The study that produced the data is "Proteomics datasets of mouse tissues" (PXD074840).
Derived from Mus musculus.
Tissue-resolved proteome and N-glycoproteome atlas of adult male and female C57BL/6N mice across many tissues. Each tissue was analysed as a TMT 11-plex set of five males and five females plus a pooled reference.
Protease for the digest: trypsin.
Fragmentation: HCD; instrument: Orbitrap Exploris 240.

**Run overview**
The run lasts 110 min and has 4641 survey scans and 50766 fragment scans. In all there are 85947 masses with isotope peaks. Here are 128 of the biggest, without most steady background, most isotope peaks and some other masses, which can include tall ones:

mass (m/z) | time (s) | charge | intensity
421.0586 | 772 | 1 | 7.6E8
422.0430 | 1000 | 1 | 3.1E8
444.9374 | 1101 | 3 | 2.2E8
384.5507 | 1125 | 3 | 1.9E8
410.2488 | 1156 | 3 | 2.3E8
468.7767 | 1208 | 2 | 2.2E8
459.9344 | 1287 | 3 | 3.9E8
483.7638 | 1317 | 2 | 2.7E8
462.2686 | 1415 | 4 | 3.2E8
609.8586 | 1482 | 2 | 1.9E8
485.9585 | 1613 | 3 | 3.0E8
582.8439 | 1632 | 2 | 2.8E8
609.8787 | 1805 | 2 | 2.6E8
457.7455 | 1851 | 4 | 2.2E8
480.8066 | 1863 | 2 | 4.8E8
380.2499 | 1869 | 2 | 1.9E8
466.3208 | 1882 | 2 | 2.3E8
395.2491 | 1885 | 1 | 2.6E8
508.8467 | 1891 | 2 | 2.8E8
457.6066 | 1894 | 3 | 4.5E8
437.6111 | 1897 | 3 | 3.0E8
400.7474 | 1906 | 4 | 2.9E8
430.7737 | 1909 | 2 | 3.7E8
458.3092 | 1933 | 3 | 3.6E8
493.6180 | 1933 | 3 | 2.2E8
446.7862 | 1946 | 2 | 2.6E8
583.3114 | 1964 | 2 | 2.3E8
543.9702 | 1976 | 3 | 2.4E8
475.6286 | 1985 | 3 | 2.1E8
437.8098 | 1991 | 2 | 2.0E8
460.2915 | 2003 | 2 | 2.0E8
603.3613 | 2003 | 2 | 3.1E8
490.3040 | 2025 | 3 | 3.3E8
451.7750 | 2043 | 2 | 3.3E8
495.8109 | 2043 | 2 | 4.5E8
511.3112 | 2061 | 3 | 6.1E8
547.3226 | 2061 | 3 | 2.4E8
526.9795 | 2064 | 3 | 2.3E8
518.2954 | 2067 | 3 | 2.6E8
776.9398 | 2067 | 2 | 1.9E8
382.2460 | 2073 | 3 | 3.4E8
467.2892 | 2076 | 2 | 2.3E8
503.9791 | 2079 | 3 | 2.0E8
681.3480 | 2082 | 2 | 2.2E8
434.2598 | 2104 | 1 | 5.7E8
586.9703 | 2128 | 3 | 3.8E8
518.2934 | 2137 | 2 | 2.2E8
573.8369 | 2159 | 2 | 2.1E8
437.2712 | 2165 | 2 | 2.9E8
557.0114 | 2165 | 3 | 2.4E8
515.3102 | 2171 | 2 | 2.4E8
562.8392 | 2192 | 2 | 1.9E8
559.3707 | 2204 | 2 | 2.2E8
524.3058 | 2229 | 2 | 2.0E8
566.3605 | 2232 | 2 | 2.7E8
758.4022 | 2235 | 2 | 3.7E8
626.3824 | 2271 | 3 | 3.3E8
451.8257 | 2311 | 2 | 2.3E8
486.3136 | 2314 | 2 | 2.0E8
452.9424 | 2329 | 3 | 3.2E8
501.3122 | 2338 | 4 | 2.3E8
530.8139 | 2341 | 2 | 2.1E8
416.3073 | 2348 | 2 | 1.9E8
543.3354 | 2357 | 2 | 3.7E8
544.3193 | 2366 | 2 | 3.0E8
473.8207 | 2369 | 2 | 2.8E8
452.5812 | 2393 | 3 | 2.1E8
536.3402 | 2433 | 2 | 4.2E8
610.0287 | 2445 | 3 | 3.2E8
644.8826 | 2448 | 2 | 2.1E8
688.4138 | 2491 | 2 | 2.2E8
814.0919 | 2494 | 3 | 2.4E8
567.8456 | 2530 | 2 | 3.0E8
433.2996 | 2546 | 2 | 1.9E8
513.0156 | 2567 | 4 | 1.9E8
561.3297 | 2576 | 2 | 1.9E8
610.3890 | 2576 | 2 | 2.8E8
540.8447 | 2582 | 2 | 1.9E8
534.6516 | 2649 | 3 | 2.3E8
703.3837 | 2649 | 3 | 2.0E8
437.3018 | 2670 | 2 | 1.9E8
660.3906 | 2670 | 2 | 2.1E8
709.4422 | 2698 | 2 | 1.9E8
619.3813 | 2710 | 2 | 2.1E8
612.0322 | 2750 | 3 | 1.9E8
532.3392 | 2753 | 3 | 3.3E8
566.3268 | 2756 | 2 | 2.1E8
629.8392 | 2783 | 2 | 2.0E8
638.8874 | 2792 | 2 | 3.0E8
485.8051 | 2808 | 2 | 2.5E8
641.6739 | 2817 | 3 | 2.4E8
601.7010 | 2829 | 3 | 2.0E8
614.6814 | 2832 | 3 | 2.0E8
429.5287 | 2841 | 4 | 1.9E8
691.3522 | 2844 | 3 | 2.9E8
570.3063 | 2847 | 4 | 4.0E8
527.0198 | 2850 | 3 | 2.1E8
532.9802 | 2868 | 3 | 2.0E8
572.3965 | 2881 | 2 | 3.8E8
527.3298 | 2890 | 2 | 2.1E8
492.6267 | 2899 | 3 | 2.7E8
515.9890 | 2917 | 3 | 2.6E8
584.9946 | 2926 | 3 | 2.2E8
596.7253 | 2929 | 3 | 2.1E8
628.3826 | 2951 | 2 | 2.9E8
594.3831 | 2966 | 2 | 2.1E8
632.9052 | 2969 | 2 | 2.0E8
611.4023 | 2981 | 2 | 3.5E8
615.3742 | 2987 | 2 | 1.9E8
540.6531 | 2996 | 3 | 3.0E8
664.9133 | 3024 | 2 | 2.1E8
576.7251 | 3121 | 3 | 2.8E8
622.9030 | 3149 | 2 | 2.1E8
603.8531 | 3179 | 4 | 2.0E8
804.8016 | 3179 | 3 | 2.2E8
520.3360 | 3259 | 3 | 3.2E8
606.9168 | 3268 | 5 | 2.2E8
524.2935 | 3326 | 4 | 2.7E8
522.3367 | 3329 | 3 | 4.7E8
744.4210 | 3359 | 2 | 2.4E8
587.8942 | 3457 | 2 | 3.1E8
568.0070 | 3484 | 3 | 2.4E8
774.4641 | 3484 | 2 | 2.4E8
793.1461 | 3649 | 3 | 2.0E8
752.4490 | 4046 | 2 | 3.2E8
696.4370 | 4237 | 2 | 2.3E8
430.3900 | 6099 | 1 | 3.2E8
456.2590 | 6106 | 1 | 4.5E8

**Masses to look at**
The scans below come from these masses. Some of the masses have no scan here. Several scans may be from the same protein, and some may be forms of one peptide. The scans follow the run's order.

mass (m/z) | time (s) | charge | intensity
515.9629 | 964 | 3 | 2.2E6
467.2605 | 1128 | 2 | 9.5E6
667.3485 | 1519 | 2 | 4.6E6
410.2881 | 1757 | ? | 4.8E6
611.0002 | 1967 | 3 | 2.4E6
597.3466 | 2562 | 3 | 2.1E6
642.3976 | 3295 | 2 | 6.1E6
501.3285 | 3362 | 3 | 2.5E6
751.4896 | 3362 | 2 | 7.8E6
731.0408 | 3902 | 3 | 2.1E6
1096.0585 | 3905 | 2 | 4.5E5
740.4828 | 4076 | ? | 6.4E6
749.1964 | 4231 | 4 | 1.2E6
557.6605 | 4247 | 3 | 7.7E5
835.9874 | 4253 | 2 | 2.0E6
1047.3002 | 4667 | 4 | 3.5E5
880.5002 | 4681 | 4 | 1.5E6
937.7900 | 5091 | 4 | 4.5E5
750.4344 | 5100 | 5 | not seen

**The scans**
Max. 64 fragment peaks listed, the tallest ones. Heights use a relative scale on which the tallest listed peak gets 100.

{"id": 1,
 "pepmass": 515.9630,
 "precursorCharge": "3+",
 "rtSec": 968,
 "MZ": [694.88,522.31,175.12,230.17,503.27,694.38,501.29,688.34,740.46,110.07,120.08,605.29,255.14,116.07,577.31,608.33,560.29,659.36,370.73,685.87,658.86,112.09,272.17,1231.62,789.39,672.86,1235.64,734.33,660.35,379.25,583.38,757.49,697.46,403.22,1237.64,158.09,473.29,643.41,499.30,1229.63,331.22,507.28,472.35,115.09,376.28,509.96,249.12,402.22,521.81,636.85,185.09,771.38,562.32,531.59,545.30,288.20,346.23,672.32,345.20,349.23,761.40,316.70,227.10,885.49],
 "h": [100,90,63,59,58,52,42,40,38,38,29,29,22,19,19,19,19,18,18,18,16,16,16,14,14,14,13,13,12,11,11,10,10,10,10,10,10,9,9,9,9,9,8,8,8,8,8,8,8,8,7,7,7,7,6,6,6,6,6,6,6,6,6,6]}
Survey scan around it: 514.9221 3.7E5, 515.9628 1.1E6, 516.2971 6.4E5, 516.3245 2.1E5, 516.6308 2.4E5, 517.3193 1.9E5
Peak annotations: 522.31 is y7++ | 175.12 is y1+ | 230.17 is whole tag | 503.27 is b3+ | 688.34 is b5+ | 740.46 is y4-NH3+ | 608.33 is y9++ | 560.29 is b4+ | 370.73 is y4-NH3++ | 112.09 is Imm-R-NH3 | 789.39 is b6+ | 660.35 is a5+ | 379.25 is y4++ | 583.38 is internal PQK(tmt) | 757.49 is y4+ | 158.09 is y1-NH3+ | 643.41 is y3-NH3+ | 331.22 is b1+ | 509.96 is precursor-H2O+++ | 771.38 is b6-H2O+ | 761.40 is a6+
Leading candidate: (tmt)-TGDGQTPQK(tmt)R
Probability: 99%
From: Sodium/mannose cotransporter SLC5A10 (Slc5a10, Q5SWY8)

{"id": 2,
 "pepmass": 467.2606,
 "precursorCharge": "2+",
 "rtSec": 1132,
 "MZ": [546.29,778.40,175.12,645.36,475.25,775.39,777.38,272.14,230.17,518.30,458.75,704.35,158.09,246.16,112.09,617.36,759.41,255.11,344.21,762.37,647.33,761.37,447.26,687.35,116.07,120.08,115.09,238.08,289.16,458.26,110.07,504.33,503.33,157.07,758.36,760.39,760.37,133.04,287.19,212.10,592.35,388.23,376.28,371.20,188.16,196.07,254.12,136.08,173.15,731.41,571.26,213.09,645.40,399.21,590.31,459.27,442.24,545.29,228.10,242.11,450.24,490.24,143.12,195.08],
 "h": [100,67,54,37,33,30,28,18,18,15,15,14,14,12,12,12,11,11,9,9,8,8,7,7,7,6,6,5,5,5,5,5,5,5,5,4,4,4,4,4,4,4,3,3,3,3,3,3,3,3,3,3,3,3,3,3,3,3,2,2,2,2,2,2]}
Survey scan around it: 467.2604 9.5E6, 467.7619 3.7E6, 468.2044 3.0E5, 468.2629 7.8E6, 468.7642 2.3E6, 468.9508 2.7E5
Peak annotations: 546.29 is b4+ | 175.12 is y1+ | 645.36 is b5+ | 475.25 is b3+ | 272.14 is y2-NH3+ | 230.17 is whole tag | 518.30 is a4+ | 458.75 is precursor-NH3++ | 158.09 is y1-NH3+ | 112.09 is Imm-R-NH3 | 617.36 is a5+ | 759.41 is b6+ | 344.21 is b2+ | 647.33 is y6+ | 447.26 is a3+ | 289.16 is y2+ | 458.26 is precursor-H2O++ | 287.19 is b1+ | 388.23 is y3+ | 371.20 is y3-NH3+ | 731.41 is a6+ | 590.31 is y5+ | 459.27 is y4+ | 442.24 is y4-NH3+
Leading candidate: (tmt)-GGMAVNR
Probability: 99%
From: Bifunctional coenzyme A synthase (Coasy, Q9DBL7)

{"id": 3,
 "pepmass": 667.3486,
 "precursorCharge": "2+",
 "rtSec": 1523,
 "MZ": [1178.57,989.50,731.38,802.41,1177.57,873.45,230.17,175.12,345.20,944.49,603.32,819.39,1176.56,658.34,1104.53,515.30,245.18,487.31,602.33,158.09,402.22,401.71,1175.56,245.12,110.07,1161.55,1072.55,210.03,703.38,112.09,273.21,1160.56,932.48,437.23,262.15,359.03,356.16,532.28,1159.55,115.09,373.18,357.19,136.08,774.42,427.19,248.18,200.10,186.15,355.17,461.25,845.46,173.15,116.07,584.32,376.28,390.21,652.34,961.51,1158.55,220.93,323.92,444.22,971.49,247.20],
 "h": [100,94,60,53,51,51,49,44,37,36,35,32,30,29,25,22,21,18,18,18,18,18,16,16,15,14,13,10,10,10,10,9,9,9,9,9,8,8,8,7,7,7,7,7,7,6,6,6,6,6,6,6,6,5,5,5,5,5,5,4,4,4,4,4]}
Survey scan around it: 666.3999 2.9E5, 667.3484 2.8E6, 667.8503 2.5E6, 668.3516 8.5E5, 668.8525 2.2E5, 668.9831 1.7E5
Peak annotations: 989.50 is y10+ | 731.38 is b5+ | 802.41 is b6+ | 873.45 is b7+ | 230.17 is whole tag | 175.12 is y1+ | 345.20 is b1+ | 944.49 is b8+ | 603.32 is y6+ | 819.39 is y8+ | 658.34 is precursor-H2O++ | 515.30 is b3+ | 487.31 is a3+ | 602.33 is b4+ | 158.09 is y1-NH3+ | 402.22 is b2+ | 245.12 is y2-NH3+ | 1072.55 is b9+ | 703.38 is a5+ | 112.09 is Imm-R-NH3 | 932.48 is y9+ | 262.15 is y2+ | 532.28 is y5+ | 373.18 is y3-NH3+ | 774.42 is a6+ | 200.10 is internal AQ | 461.25 is y4+ | 845.46 is a7+ | 584.32 is b4-H2O+ | 390.21 is y3+ | 444.22 is y4-NH3+ | 971.49 is y10-H2O+
Leading candidate: (tmt)-DGLSEAAAQSR
Probability: 99%
From: Bifunctional coenzyme A synthase (Coasy, Q9DBL7)

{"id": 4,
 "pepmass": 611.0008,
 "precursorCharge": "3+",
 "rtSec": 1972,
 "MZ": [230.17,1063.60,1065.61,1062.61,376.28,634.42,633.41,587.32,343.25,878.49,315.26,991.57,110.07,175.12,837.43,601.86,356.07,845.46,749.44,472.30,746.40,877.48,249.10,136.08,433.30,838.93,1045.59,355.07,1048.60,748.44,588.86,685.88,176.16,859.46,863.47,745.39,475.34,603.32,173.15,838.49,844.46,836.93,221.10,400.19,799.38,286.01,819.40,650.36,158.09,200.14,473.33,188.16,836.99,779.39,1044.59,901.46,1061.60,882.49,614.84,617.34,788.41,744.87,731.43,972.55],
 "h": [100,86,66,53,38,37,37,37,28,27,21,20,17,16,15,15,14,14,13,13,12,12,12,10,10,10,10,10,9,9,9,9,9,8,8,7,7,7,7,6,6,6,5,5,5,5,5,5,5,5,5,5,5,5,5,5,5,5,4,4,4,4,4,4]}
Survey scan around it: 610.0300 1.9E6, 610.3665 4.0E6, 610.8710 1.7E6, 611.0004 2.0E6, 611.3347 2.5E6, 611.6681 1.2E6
Against scan 3, this peptide measures about 497.30 Da heavier. The peaks in common include that scan's y1+, y6+ and y8+.
Peak annotations: 230.17 is whole tag | 343.25 is b1+ | 315.26 is a1+ | 175.12 is y1+ | 685.88 is b11++ | 603.32 is y6+ | 819.40 is y8+ | 650.36 is b10++ | 158.09 is y1-NH3+ | 882.49 is b6-NH3+ | 614.84 is b9++ | 744.87 is y14++
Leading candidate: (tmt)-IVERDGLSEAAAQSR
Probability: 90%
From: Bifunctional coenzyme A synthase (Coasy, Q9DBL7)

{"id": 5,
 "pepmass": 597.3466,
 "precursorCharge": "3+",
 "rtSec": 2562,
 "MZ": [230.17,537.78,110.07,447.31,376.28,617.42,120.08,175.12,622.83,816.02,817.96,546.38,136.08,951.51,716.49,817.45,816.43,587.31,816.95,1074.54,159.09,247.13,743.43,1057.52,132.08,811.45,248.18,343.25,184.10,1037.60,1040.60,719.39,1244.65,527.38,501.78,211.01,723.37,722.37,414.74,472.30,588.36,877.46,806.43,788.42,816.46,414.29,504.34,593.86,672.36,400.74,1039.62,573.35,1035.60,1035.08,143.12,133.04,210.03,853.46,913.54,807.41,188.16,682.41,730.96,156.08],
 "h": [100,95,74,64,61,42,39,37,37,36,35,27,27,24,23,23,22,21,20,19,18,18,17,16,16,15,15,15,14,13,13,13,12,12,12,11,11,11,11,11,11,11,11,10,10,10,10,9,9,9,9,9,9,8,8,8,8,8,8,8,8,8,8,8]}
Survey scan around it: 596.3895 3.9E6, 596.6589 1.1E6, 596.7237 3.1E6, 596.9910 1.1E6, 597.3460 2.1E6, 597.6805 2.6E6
Peak annotations: 230.17 is whole tag | 537.78 is b7++ | 447.31 is y2+ | 376.28 is y1+ | 617.42 is y4+ | 622.83 is b9++ | 546.38 is y3+ | 716.49 is y5+ | 587.31 is b8++ | 1074.54 is b7+ | 1057.52 is b7-NH3+ | 811.45 is b5-NH3+ | 343.25 is b1+ | 1244.65 is b9+ | 414.74 is b5++ | 414.29 is b2+ | 672.36 is b10++ | 682.41 is b4-NH3+
Leading candidate: (tmt)-LAREEMDVAVAK(tmt)
Probability: 99%
From: Bifunctional coenzyme A synthase (Coasy, Q9DBL7)

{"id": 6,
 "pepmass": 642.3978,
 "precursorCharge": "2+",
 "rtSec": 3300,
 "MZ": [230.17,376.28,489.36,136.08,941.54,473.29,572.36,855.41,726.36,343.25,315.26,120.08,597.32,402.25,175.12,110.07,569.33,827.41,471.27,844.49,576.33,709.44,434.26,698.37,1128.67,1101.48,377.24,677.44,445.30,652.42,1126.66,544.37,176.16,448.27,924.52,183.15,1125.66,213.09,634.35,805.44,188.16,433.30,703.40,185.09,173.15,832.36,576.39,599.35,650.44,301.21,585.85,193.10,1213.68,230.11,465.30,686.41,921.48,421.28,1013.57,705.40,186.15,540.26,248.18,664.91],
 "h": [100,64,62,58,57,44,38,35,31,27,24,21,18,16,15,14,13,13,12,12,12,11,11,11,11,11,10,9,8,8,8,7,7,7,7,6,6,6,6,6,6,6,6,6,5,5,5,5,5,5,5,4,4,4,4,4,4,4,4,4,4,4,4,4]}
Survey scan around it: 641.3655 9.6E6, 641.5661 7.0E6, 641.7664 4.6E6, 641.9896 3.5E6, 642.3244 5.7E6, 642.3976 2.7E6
Peak annotations: 230.17 is whole tag | 941.54 is y9+ | 343.25 is b1+ | 315.26 is a1+ | 175.12 is y1+ | 471.27 is y9++ | 844.49 is y8+ | 924.52 is y9-NH3+ | 634.35 is y6+ | 650.44 is b4+
Leading candidate: (tmt)-LPPILTSASR
Probability: 90%
From: Bifunctional coenzyme A synthase (Coasy, Q9DBL7)
Likely also present: (tmt)-FGYEEMDNGYLK(tmt) (3+), giving 376.28 is y1+ | 434.26 is b2+ | 489.36 is y2+ | 597.32 is b3+ | 652.42 is y3+ | 709.44 is y4+ | 726.36 is b4+ | 855.41 is b5+ | 1101.48 is b7+

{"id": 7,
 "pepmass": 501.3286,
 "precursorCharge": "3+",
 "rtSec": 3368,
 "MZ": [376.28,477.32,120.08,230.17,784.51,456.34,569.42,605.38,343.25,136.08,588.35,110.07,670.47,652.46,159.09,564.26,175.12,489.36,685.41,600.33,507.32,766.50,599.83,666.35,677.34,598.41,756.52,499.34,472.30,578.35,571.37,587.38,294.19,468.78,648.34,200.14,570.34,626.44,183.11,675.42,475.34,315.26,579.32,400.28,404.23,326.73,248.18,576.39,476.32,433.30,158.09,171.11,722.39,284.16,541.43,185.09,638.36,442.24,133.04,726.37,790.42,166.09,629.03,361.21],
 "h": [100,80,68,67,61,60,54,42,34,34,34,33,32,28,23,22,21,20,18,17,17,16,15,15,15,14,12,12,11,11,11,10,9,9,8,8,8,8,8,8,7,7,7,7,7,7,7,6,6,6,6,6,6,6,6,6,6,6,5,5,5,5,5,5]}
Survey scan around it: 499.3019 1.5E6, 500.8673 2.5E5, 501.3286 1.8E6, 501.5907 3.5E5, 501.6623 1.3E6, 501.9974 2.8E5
Peak annotations: 376.28 is y1+ | 477.32 is y2+ | 230.17 is whole tag | 784.51 is b5+ | 456.34 is b2+ | 569.42 is b3+ | 605.38 is y3+ | 343.25 is b1+ | 588.35 is y3-NH3+ | 670.47 is b4+ | 652.46 is b4-H2O+ | 766.50 is b5-H2O+ | 756.52 is a5+ | 571.37 is y8-H2O++ | 587.38 is y3-H2O+ | 294.19 is y3-H2O++ | 315.26 is a1+ | 541.43 is a3+
Leading candidate: (tmt)-ILLTNIQTK(tmt)
Probability: 99%
From: Bifunctional coenzyme A synthase (Coasy, Q9DBL7)

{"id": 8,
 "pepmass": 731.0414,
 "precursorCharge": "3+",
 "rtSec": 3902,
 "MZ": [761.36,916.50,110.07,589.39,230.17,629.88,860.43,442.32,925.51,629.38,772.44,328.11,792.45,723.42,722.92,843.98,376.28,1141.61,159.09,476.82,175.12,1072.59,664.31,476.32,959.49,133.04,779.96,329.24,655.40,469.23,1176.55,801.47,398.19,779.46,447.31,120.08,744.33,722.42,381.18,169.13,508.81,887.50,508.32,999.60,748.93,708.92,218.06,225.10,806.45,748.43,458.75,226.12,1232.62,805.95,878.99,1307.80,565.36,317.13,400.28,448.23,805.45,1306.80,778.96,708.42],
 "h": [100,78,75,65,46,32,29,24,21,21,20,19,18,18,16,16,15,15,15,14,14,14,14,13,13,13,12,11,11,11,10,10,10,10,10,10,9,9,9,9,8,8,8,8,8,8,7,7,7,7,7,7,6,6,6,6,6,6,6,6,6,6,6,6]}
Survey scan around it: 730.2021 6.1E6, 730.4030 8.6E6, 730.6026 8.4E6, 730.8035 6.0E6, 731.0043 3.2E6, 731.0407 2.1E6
Peak annotations: 761.36 is y6+ | 916.50 is b6+ | 589.39 is b3+ | 230.17 is whole tag | 860.43 is y7+ | 442.32 is b2+ | 328.11 is internal PDD | 175.12 is y1+ | 1072.59 is b8+ | 664.31 is y5+ | 959.49 is y8+ | 133.04 is Imm-C(cam) | 329.24 is b1+ | 1176.55 is y10+ | 801.47 is b5+ | 120.08 is Imm-F | 744.33 is y6-NH3+ | 381.18 is y6++ | 218.06 is internal GC(cam) | 1232.62 is b9+ | 317.13 is internal VGC(cam) | 448.23 is y3+
Leading candidate: (tmt)-VLFPDDVGC(cam)VVPSEC(cam)LR
Probability: 99%
From: Sodium/mannose cotransporter SLC5A10 (Slc5a10, Q5SWY8)

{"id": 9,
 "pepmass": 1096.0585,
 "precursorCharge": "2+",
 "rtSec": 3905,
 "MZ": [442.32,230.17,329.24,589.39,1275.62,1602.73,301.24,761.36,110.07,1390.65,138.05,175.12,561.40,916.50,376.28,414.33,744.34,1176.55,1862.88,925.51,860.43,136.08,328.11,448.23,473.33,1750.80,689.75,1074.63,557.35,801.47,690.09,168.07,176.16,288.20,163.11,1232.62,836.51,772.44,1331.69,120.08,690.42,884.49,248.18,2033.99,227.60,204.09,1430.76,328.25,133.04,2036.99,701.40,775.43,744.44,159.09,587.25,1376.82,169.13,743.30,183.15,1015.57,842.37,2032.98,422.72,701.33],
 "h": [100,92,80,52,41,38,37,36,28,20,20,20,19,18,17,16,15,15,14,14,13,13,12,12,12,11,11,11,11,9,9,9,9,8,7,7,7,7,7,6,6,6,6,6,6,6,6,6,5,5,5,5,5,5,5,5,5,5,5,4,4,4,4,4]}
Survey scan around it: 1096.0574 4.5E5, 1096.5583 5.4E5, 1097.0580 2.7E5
Same neutral mass as scan 8, in a different charge state and at about the same time. Shared peaks include that scan's b5+, b6+, b9+, y1+, y3+, y6+, y7+ and y10+.
Peak annotations: 442.32 is b2+ | 230.17 is whole tag | 329.24 is b1+ | 589.39 is b3+ | 1275.62 is y11+ | 1602.73 is y14+ | 301.24 is a1+ | 761.36 is y6+ | 1390.65 is y12+ | 175.12 is y1+ | 561.40 is a3+ | 916.50 is b6+ | 414.33 is a2+ | 744.34 is y6-NH3+ | 1176.55 is y10+ | 1862.88 is y16+ | 860.43 is y7+ | 328.11 is internal PDD | 448.23 is y3+ | 801.47 is b5+ | 288.20 is y2+ | 1232.62 is b9+ | 1331.69 is b10+ | 120.08 is Imm-F | 1430.76 is b11+ | 133.04 is Imm-C(cam) | 587.25 is internal PSEC(cam)L | 1015.57 is b7+
Leading candidate: (tmt)-VLFPDDVGC(cam)VVPSEC(cam)LR
Probability: 99%
From: Sodium/mannose cotransporter SLC5A10 (Slc5a10, Q5SWY8)

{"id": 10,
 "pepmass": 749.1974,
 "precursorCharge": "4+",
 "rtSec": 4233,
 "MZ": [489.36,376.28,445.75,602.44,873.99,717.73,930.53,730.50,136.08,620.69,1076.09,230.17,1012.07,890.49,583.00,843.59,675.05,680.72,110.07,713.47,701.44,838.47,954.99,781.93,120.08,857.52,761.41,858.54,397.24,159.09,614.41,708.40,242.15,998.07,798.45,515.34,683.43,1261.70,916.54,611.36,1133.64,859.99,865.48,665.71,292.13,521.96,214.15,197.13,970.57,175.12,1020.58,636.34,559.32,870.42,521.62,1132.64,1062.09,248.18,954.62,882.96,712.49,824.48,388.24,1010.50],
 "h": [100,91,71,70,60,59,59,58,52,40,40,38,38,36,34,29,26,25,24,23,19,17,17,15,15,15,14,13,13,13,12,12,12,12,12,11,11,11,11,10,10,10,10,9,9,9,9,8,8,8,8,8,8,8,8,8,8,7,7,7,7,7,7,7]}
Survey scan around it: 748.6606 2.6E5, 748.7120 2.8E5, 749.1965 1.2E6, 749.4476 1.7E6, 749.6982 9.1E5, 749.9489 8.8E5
Peak annotations: 489.36 is y2+ | 376.28 is y1+ | 445.75 is b5++ | 602.44 is y3+ | 873.99 is b11++ | 717.73 is b14+++ | 930.53 is b12++ | 730.50 is y4+ | 136.08 is Imm-Y | 620.69 is b12+++ | 1076.09 is b14++ | 230.17 is whole tag | 1012.07 is b13++ | 890.49 is b5+ | 583.00 is b11+++ | 843.59 is y5+ | 675.05 is b13+++ | 713.47 is y4-NH3+ | 838.47 is b10++ | 781.93 is b9++ | 120.08 is Imm-F | 708.40 is b8-H2O++ | 242.15 is internal QI | 865.48 is b11-NH3++ | 292.13 is internal YQ | 521.96 is b9+++ isotope | 214.15 is internal QI-CO | 559.32 is b10+++ | 521.62 is b9+++ | 1132.64 is b15++ | 954.62 is y6-NH3+ | 712.49 is y4-H2O+ | 388.24 is b4++
Leading candidate: (tmt)-FRLEN(deam)GK(tmt)EELALYQIQLLK(tmt)
Probability: 99%
From: Bifunctional coenzyme A synthase (Coasy, Q9DBL7)

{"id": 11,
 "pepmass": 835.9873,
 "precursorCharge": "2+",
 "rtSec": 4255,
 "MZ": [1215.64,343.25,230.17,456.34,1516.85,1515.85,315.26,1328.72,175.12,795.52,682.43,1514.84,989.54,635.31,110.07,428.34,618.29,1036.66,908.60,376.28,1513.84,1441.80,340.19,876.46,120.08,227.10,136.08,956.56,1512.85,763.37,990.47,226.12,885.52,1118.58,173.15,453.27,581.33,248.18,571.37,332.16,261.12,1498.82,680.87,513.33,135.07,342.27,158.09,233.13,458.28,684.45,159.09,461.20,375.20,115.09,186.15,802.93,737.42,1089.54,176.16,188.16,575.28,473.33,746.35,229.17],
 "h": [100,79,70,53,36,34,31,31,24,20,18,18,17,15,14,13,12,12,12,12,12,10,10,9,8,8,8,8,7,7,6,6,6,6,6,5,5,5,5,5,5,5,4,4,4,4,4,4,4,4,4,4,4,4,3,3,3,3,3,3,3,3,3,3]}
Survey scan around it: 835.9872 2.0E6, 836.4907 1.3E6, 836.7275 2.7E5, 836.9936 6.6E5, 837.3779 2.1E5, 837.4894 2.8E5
Peak annotations: 1215.64 is y10+ | 343.25 is b1+ | 230.17 is whole tag | 456.34 is b2+ | 315.26 is a1+ | 1328.72 is y11+ | 175.12 is y1+ | 795.52 is b5+ | 682.43 is b4+ | 989.54 is y8+ | 635.31 is y5+ | 428.34 is a2+ | 618.29 is y5-NH3+ | 1036.66 is b7+ | 908.60 is b6+ | 340.19 is internal LPE | 876.46 is y7+ | 227.10 is internal PE | 136.08 is Imm-Y | 763.37 is y6+ | 226.12 is internal QP | 1118.58 is y9+ | 453.27 is internal LPEL | 581.33 is internal PELLQ | 332.16 is internal PYA | 261.12 is internal PY | 158.09 is y1-NH3+ | 233.13 is internal PY-CO | 461.20 is internal PYAE | 375.20 is y3+ | 746.35 is y6-NH3+
Leading candidate: (tmt)-LLPELLQPYAER
Probability: 99%
From: Bifunctional coenzyme A synthase (Coasy, Q9DBL7)

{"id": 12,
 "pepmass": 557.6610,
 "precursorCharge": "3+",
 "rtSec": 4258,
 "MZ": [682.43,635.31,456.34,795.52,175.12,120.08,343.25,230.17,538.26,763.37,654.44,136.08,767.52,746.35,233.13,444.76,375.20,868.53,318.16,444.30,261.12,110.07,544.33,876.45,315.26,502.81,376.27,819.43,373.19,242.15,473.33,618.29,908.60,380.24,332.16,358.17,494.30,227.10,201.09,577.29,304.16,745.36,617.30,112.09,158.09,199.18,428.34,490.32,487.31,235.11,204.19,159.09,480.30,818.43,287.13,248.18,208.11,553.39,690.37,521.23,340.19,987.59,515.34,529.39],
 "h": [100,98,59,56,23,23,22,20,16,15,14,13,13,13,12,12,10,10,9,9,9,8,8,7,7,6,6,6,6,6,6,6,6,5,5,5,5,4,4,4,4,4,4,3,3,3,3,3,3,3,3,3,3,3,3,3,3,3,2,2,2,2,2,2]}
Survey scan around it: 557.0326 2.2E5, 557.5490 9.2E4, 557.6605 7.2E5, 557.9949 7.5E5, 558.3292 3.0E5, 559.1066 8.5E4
Same neutral mass as scan 11, in a different charge state and at about the same time. Shared peaks include that scan's b4+, b5+, b6+, y1+, y3+, y5+, y6+ and y7+.
Peak annotations: 682.43 is b4+ | 635.31 is y5+ | 456.34 is b2+ | 795.52 is b5+ | 175.12 is y1+ | 343.25 is b1+ | 230.17 is whole tag | 538.26 is y4+ | 763.37 is y6+ | 654.44 is a4+ | 136.08 is Imm-Y | 767.52 is a5+ | 746.35 is y6-NH3+ | 375.20 is y3+ | 318.16 is y5++ | 261.12 is y4-NH3++ | 876.45 is y7+ | 315.26 is a1+ | 373.19 is y6-H2O++ | 242.15 is internal LQ | 618.29 is y5-NH3+ | 908.60 is b6+ | 332.16 is internal PYA | 358.17 is y3-NH3+ | 227.10 is internal PE | 201.09 is internal AE | 304.16 is y2+ | 745.36 is y6-H2O+ | 617.30 is y5-H2O+ | 112.09 is Imm-R-NH3 | 158.09 is y1-NH3+ | 428.34 is a2+ | 235.11 is internal YA | 287.13 is y2-NH3+ | 553.39 is b3+ | 521.23 is y4-NH3+ | 340.19 is internal LPE
Leading candidate: (tmt)-LLPELLQPYAER
Probability: 99%
From: Bifunctional coenzyme A synthase (Coasy, Q9DBL7)

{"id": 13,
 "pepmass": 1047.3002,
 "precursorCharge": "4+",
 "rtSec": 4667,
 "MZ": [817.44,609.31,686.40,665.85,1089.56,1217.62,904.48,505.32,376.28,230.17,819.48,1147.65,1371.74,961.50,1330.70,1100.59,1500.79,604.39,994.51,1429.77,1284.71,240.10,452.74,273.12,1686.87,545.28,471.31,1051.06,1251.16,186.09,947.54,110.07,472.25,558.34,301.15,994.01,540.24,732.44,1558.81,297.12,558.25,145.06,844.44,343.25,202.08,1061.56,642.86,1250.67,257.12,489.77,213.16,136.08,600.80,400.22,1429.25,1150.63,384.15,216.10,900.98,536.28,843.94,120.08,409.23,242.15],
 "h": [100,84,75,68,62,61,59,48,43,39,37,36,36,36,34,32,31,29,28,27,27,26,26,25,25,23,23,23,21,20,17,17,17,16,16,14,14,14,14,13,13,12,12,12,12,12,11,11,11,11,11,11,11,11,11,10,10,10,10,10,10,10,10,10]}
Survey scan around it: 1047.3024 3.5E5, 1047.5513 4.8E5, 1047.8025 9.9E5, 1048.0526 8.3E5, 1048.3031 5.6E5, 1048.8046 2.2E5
Peak annotations: 817.44 is b5+ | 686.40 is b4+ | 1089.56 is b8+ | 1217.62 is b9+ | 904.48 is b6+ | 505.32 is y2+ | 376.28 is y1+ | 230.17 is whole tag | 819.48 is y5+ | 1147.65 is y8+ | 1371.74 is y10+ | 961.50 is b7+ | 1330.70 is b10+ | 1100.59 is y17++ | 1500.79 is y11+ | 604.39 is y3+ | 994.51 is y15++ | 1429.77 is b11+ | 1284.71 is y9+ | 273.12 is internal SGQ | 1686.87 is b13+ | 471.31 is b2+ | 1051.06 is y16++ | 1251.16 is y20++ isotope | 186.09 is internal GQ | 947.54 is y6+ | 110.07 is Imm-H | 558.34 is b3+ | 301.15 is internal SNV | 732.44 is y4+ | 1558.81 is b12+ | 145.06 is internal SG | 844.44 is y12++ isotope | 343.25 is b1+ | 202.08 is internal SN | 1061.56 is a8+ | 642.86 is y9++ | 1250.67 is y20++ | 257.12 is internal QQ | 213.16 is internal LV | 400.22 is internal SNVV | 216.10 is internal QS | 843.94 is y12++ | 242.15 is internal QL
Leading candidate: (tmt)-LQSQMSGQQLVEQSNVVLSTLWESHVTQSQVEK(tmt)
Probability: 99%
From: Bifunctional coenzyme A synthase (Coasy, Q9DBL7)

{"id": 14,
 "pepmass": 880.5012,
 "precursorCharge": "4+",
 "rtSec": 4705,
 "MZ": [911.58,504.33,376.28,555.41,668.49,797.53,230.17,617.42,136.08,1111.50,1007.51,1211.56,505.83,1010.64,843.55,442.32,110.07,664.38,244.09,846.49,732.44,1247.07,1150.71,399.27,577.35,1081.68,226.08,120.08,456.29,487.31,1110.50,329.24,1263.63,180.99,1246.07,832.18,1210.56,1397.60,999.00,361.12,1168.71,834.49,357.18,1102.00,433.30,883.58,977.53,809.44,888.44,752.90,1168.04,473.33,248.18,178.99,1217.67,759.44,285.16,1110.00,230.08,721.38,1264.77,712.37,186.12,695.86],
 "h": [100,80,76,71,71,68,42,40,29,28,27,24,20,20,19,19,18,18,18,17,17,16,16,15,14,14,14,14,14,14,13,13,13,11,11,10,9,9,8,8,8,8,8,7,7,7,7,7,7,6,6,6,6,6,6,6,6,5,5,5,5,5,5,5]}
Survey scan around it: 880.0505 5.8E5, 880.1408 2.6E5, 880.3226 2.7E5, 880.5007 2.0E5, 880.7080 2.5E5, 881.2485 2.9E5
Peak annotations: 376.28 is y1+ | 230.17 is whole tag | 136.08 is Imm-Y | 664.38 is y5+ | 577.35 is y4+ | 834.49 is y7+ | 433.30 is y2+
Leading candidate: ILGNLLQPPNERPELPSGLYVLGLTGISGSGK(tmt)
Probability: 60%
Next best: something else - 40%
From: Bifunctional coenzyme A synthase (Coasy, Q9DBL7), if the peptide is right

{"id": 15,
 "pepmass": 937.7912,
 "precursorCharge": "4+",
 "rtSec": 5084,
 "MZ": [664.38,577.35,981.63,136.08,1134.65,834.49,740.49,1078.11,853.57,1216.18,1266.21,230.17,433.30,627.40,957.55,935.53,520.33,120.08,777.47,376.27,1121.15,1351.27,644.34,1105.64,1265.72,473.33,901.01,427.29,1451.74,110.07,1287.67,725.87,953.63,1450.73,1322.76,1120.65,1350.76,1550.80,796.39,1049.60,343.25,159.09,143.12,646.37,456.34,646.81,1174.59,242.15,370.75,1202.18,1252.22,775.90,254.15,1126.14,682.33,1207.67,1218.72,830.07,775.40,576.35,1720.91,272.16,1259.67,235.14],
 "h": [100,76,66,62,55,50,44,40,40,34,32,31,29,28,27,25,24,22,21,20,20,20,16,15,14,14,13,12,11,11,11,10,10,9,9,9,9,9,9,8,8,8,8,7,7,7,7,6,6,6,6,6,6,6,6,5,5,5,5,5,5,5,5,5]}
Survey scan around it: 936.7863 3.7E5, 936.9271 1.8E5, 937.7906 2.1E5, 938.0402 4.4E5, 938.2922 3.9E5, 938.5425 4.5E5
Peak annotations: 664.38 is y5+ | 577.35 is y4+ | 981.63 is b7+ | 136.08 is Imm-Y | 1134.65 is b19++ | 834.49 is y7+ | 740.49 is b5+ | 1078.11 is b18++ | 853.57 is b6+ | 1216.18 is b20++ | 1266.21 is b21++ isotope | 230.17 is whole tag | 433.30 is y2+ | 627.40 is b4+ | 957.55 is b15++ | 935.53 is y8+ | 520.33 is y3+ | 777.47 is y6+ | 376.27 is y1+ | 1351.27 is b23++ isotope | 1105.64 is y10+ | 1265.72 is b21++ | 901.01 is b14++ | 953.63 is a7+ | 1350.76 is b23++ | 1049.60 is b17++ | 343.25 is b1+ | 646.37 is y5-H2O+ | 456.34 is b2+ | 242.15 is internal LQ | 254.15 is internal GLT-H2O | 1126.14 is b19-NH3++ | 1207.67 is b20-NH3++ | 1218.72 is y11+ | 272.16 is internal GLT
Leading candidate: (tmt)-ILGNLLQPPNERPELPSGLYVLGLTGISGSGK(tmt)
Probability: 99%
From: Bifunctional coenzyme A synthase (Coasy, Q9DBL7)

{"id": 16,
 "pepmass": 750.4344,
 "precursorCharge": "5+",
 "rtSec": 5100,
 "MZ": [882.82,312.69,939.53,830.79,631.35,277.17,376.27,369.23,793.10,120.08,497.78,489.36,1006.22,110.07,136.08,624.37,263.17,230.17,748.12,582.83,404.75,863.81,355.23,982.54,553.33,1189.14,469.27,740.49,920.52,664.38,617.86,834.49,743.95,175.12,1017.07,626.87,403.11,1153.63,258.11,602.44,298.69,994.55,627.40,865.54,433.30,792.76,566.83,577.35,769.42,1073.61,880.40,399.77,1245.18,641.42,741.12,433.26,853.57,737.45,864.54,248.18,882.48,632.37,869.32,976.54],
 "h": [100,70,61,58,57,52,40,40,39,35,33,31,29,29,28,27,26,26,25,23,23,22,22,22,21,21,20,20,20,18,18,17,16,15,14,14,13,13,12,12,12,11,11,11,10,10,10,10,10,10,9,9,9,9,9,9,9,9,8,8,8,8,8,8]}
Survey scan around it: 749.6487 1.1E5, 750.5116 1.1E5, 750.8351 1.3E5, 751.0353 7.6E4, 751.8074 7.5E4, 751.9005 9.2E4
The same neutral mass as scan 15, at another charge and at about the same time. Shared peaks include that scan's b4+, b5+, b6+, y1+, y2+, y4+, y5+ and y7+.
Peak annotations: 376.27 is y1+ | 136.08 is Imm-Y | 230.17 is whole tag | 553.33 is y10++ | 740.49 is b5+ | 664.38 is y5+ | 834.49 is y7+ | 627.40 is b4+ | 433.30 is y2+ | 577.35 is y4+ | 853.57 is b6+
Leading candidate: (tmt)-ILGNLLQPPNERPELPSGLYVLGLTGISGSGK(tmt)
Probability: 90%
From: Bifunctional coenzyme A synthase (Coasy, Q9DBL7)

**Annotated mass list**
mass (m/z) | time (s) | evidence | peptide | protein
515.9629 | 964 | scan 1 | (tmt)-TGDGQTPQK(tmt)R | Slc5a10
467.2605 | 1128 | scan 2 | (tmt)-GGMAVNR | Coasy
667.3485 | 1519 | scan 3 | (tmt)-DGLSEAAAQSR | Coasy
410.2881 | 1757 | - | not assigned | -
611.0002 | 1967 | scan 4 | (tmt)-IVERDGLSEAAAQSR | Coasy
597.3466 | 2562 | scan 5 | (tmt)-LAREEMDVAVAK(tmt) | Coasy
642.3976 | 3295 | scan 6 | (tmt)-LPPILTSASR | Coasy
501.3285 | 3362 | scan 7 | (tmt)-ILLTNIQTK(tmt) | Coasy
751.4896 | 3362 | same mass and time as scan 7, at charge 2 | (tmt)-ILLTNIQTK(tmt) | Coasy
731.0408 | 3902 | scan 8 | (tmt)-VLFPDDVGC(cam)VVPSEC(cam)LR | Slc5a10
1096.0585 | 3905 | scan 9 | (tmt)-VLFPDDVGC(cam)VVPSEC(cam)LR | Slc5a10
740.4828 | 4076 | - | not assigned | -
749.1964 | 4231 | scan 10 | (tmt)-FRLEN(deam)GK(tmt)EELALYQIQLLK(tmt) | Coasy
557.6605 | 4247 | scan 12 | (tmt)-LLPELLQPYAER | Coasy
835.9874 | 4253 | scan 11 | (tmt)-LLPELLQPYAER | Coasy
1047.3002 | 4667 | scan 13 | (tmt)-LQSQMSGQQLVEQSNVVLSTLWESHVTQSQVEK(tmt) | Coasy
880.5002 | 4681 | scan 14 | ILGNLLQPPNERPELPSGLYVLGLTGISGSGK(tmt) (uncertain) | Coasy, if the peptide is right
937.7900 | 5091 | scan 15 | (tmt)-ILGNLLQPPNERPELPSGLYVLGLTGISGSGK(tmt) | Coasy
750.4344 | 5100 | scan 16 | (tmt)-ILGNLLQPPNERPELPSGLYVLGLTGISGSGK(tmt) | Coasy

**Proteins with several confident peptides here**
- Scans 1, 8 and 9: 2 peptides of Sodium/mannose cotransporter SLC5A10 (Slc5a10, Q5SWY8). These scans cover residues 324-340 and 561-570 of its 596 residues.
- Scans 2, 3, 4, 5, 6, 7, 10, 11, 12, 13, 15 and 16: 10 peptides of Bifunctional coenzyme A synthase (Coasy, Q9DBL7). These scans cover residues 22-31, 85-93, 235-246, 293-318, 339-370, 450-461 and 499-546 of its 563 residues. Scan 14 may belong here too.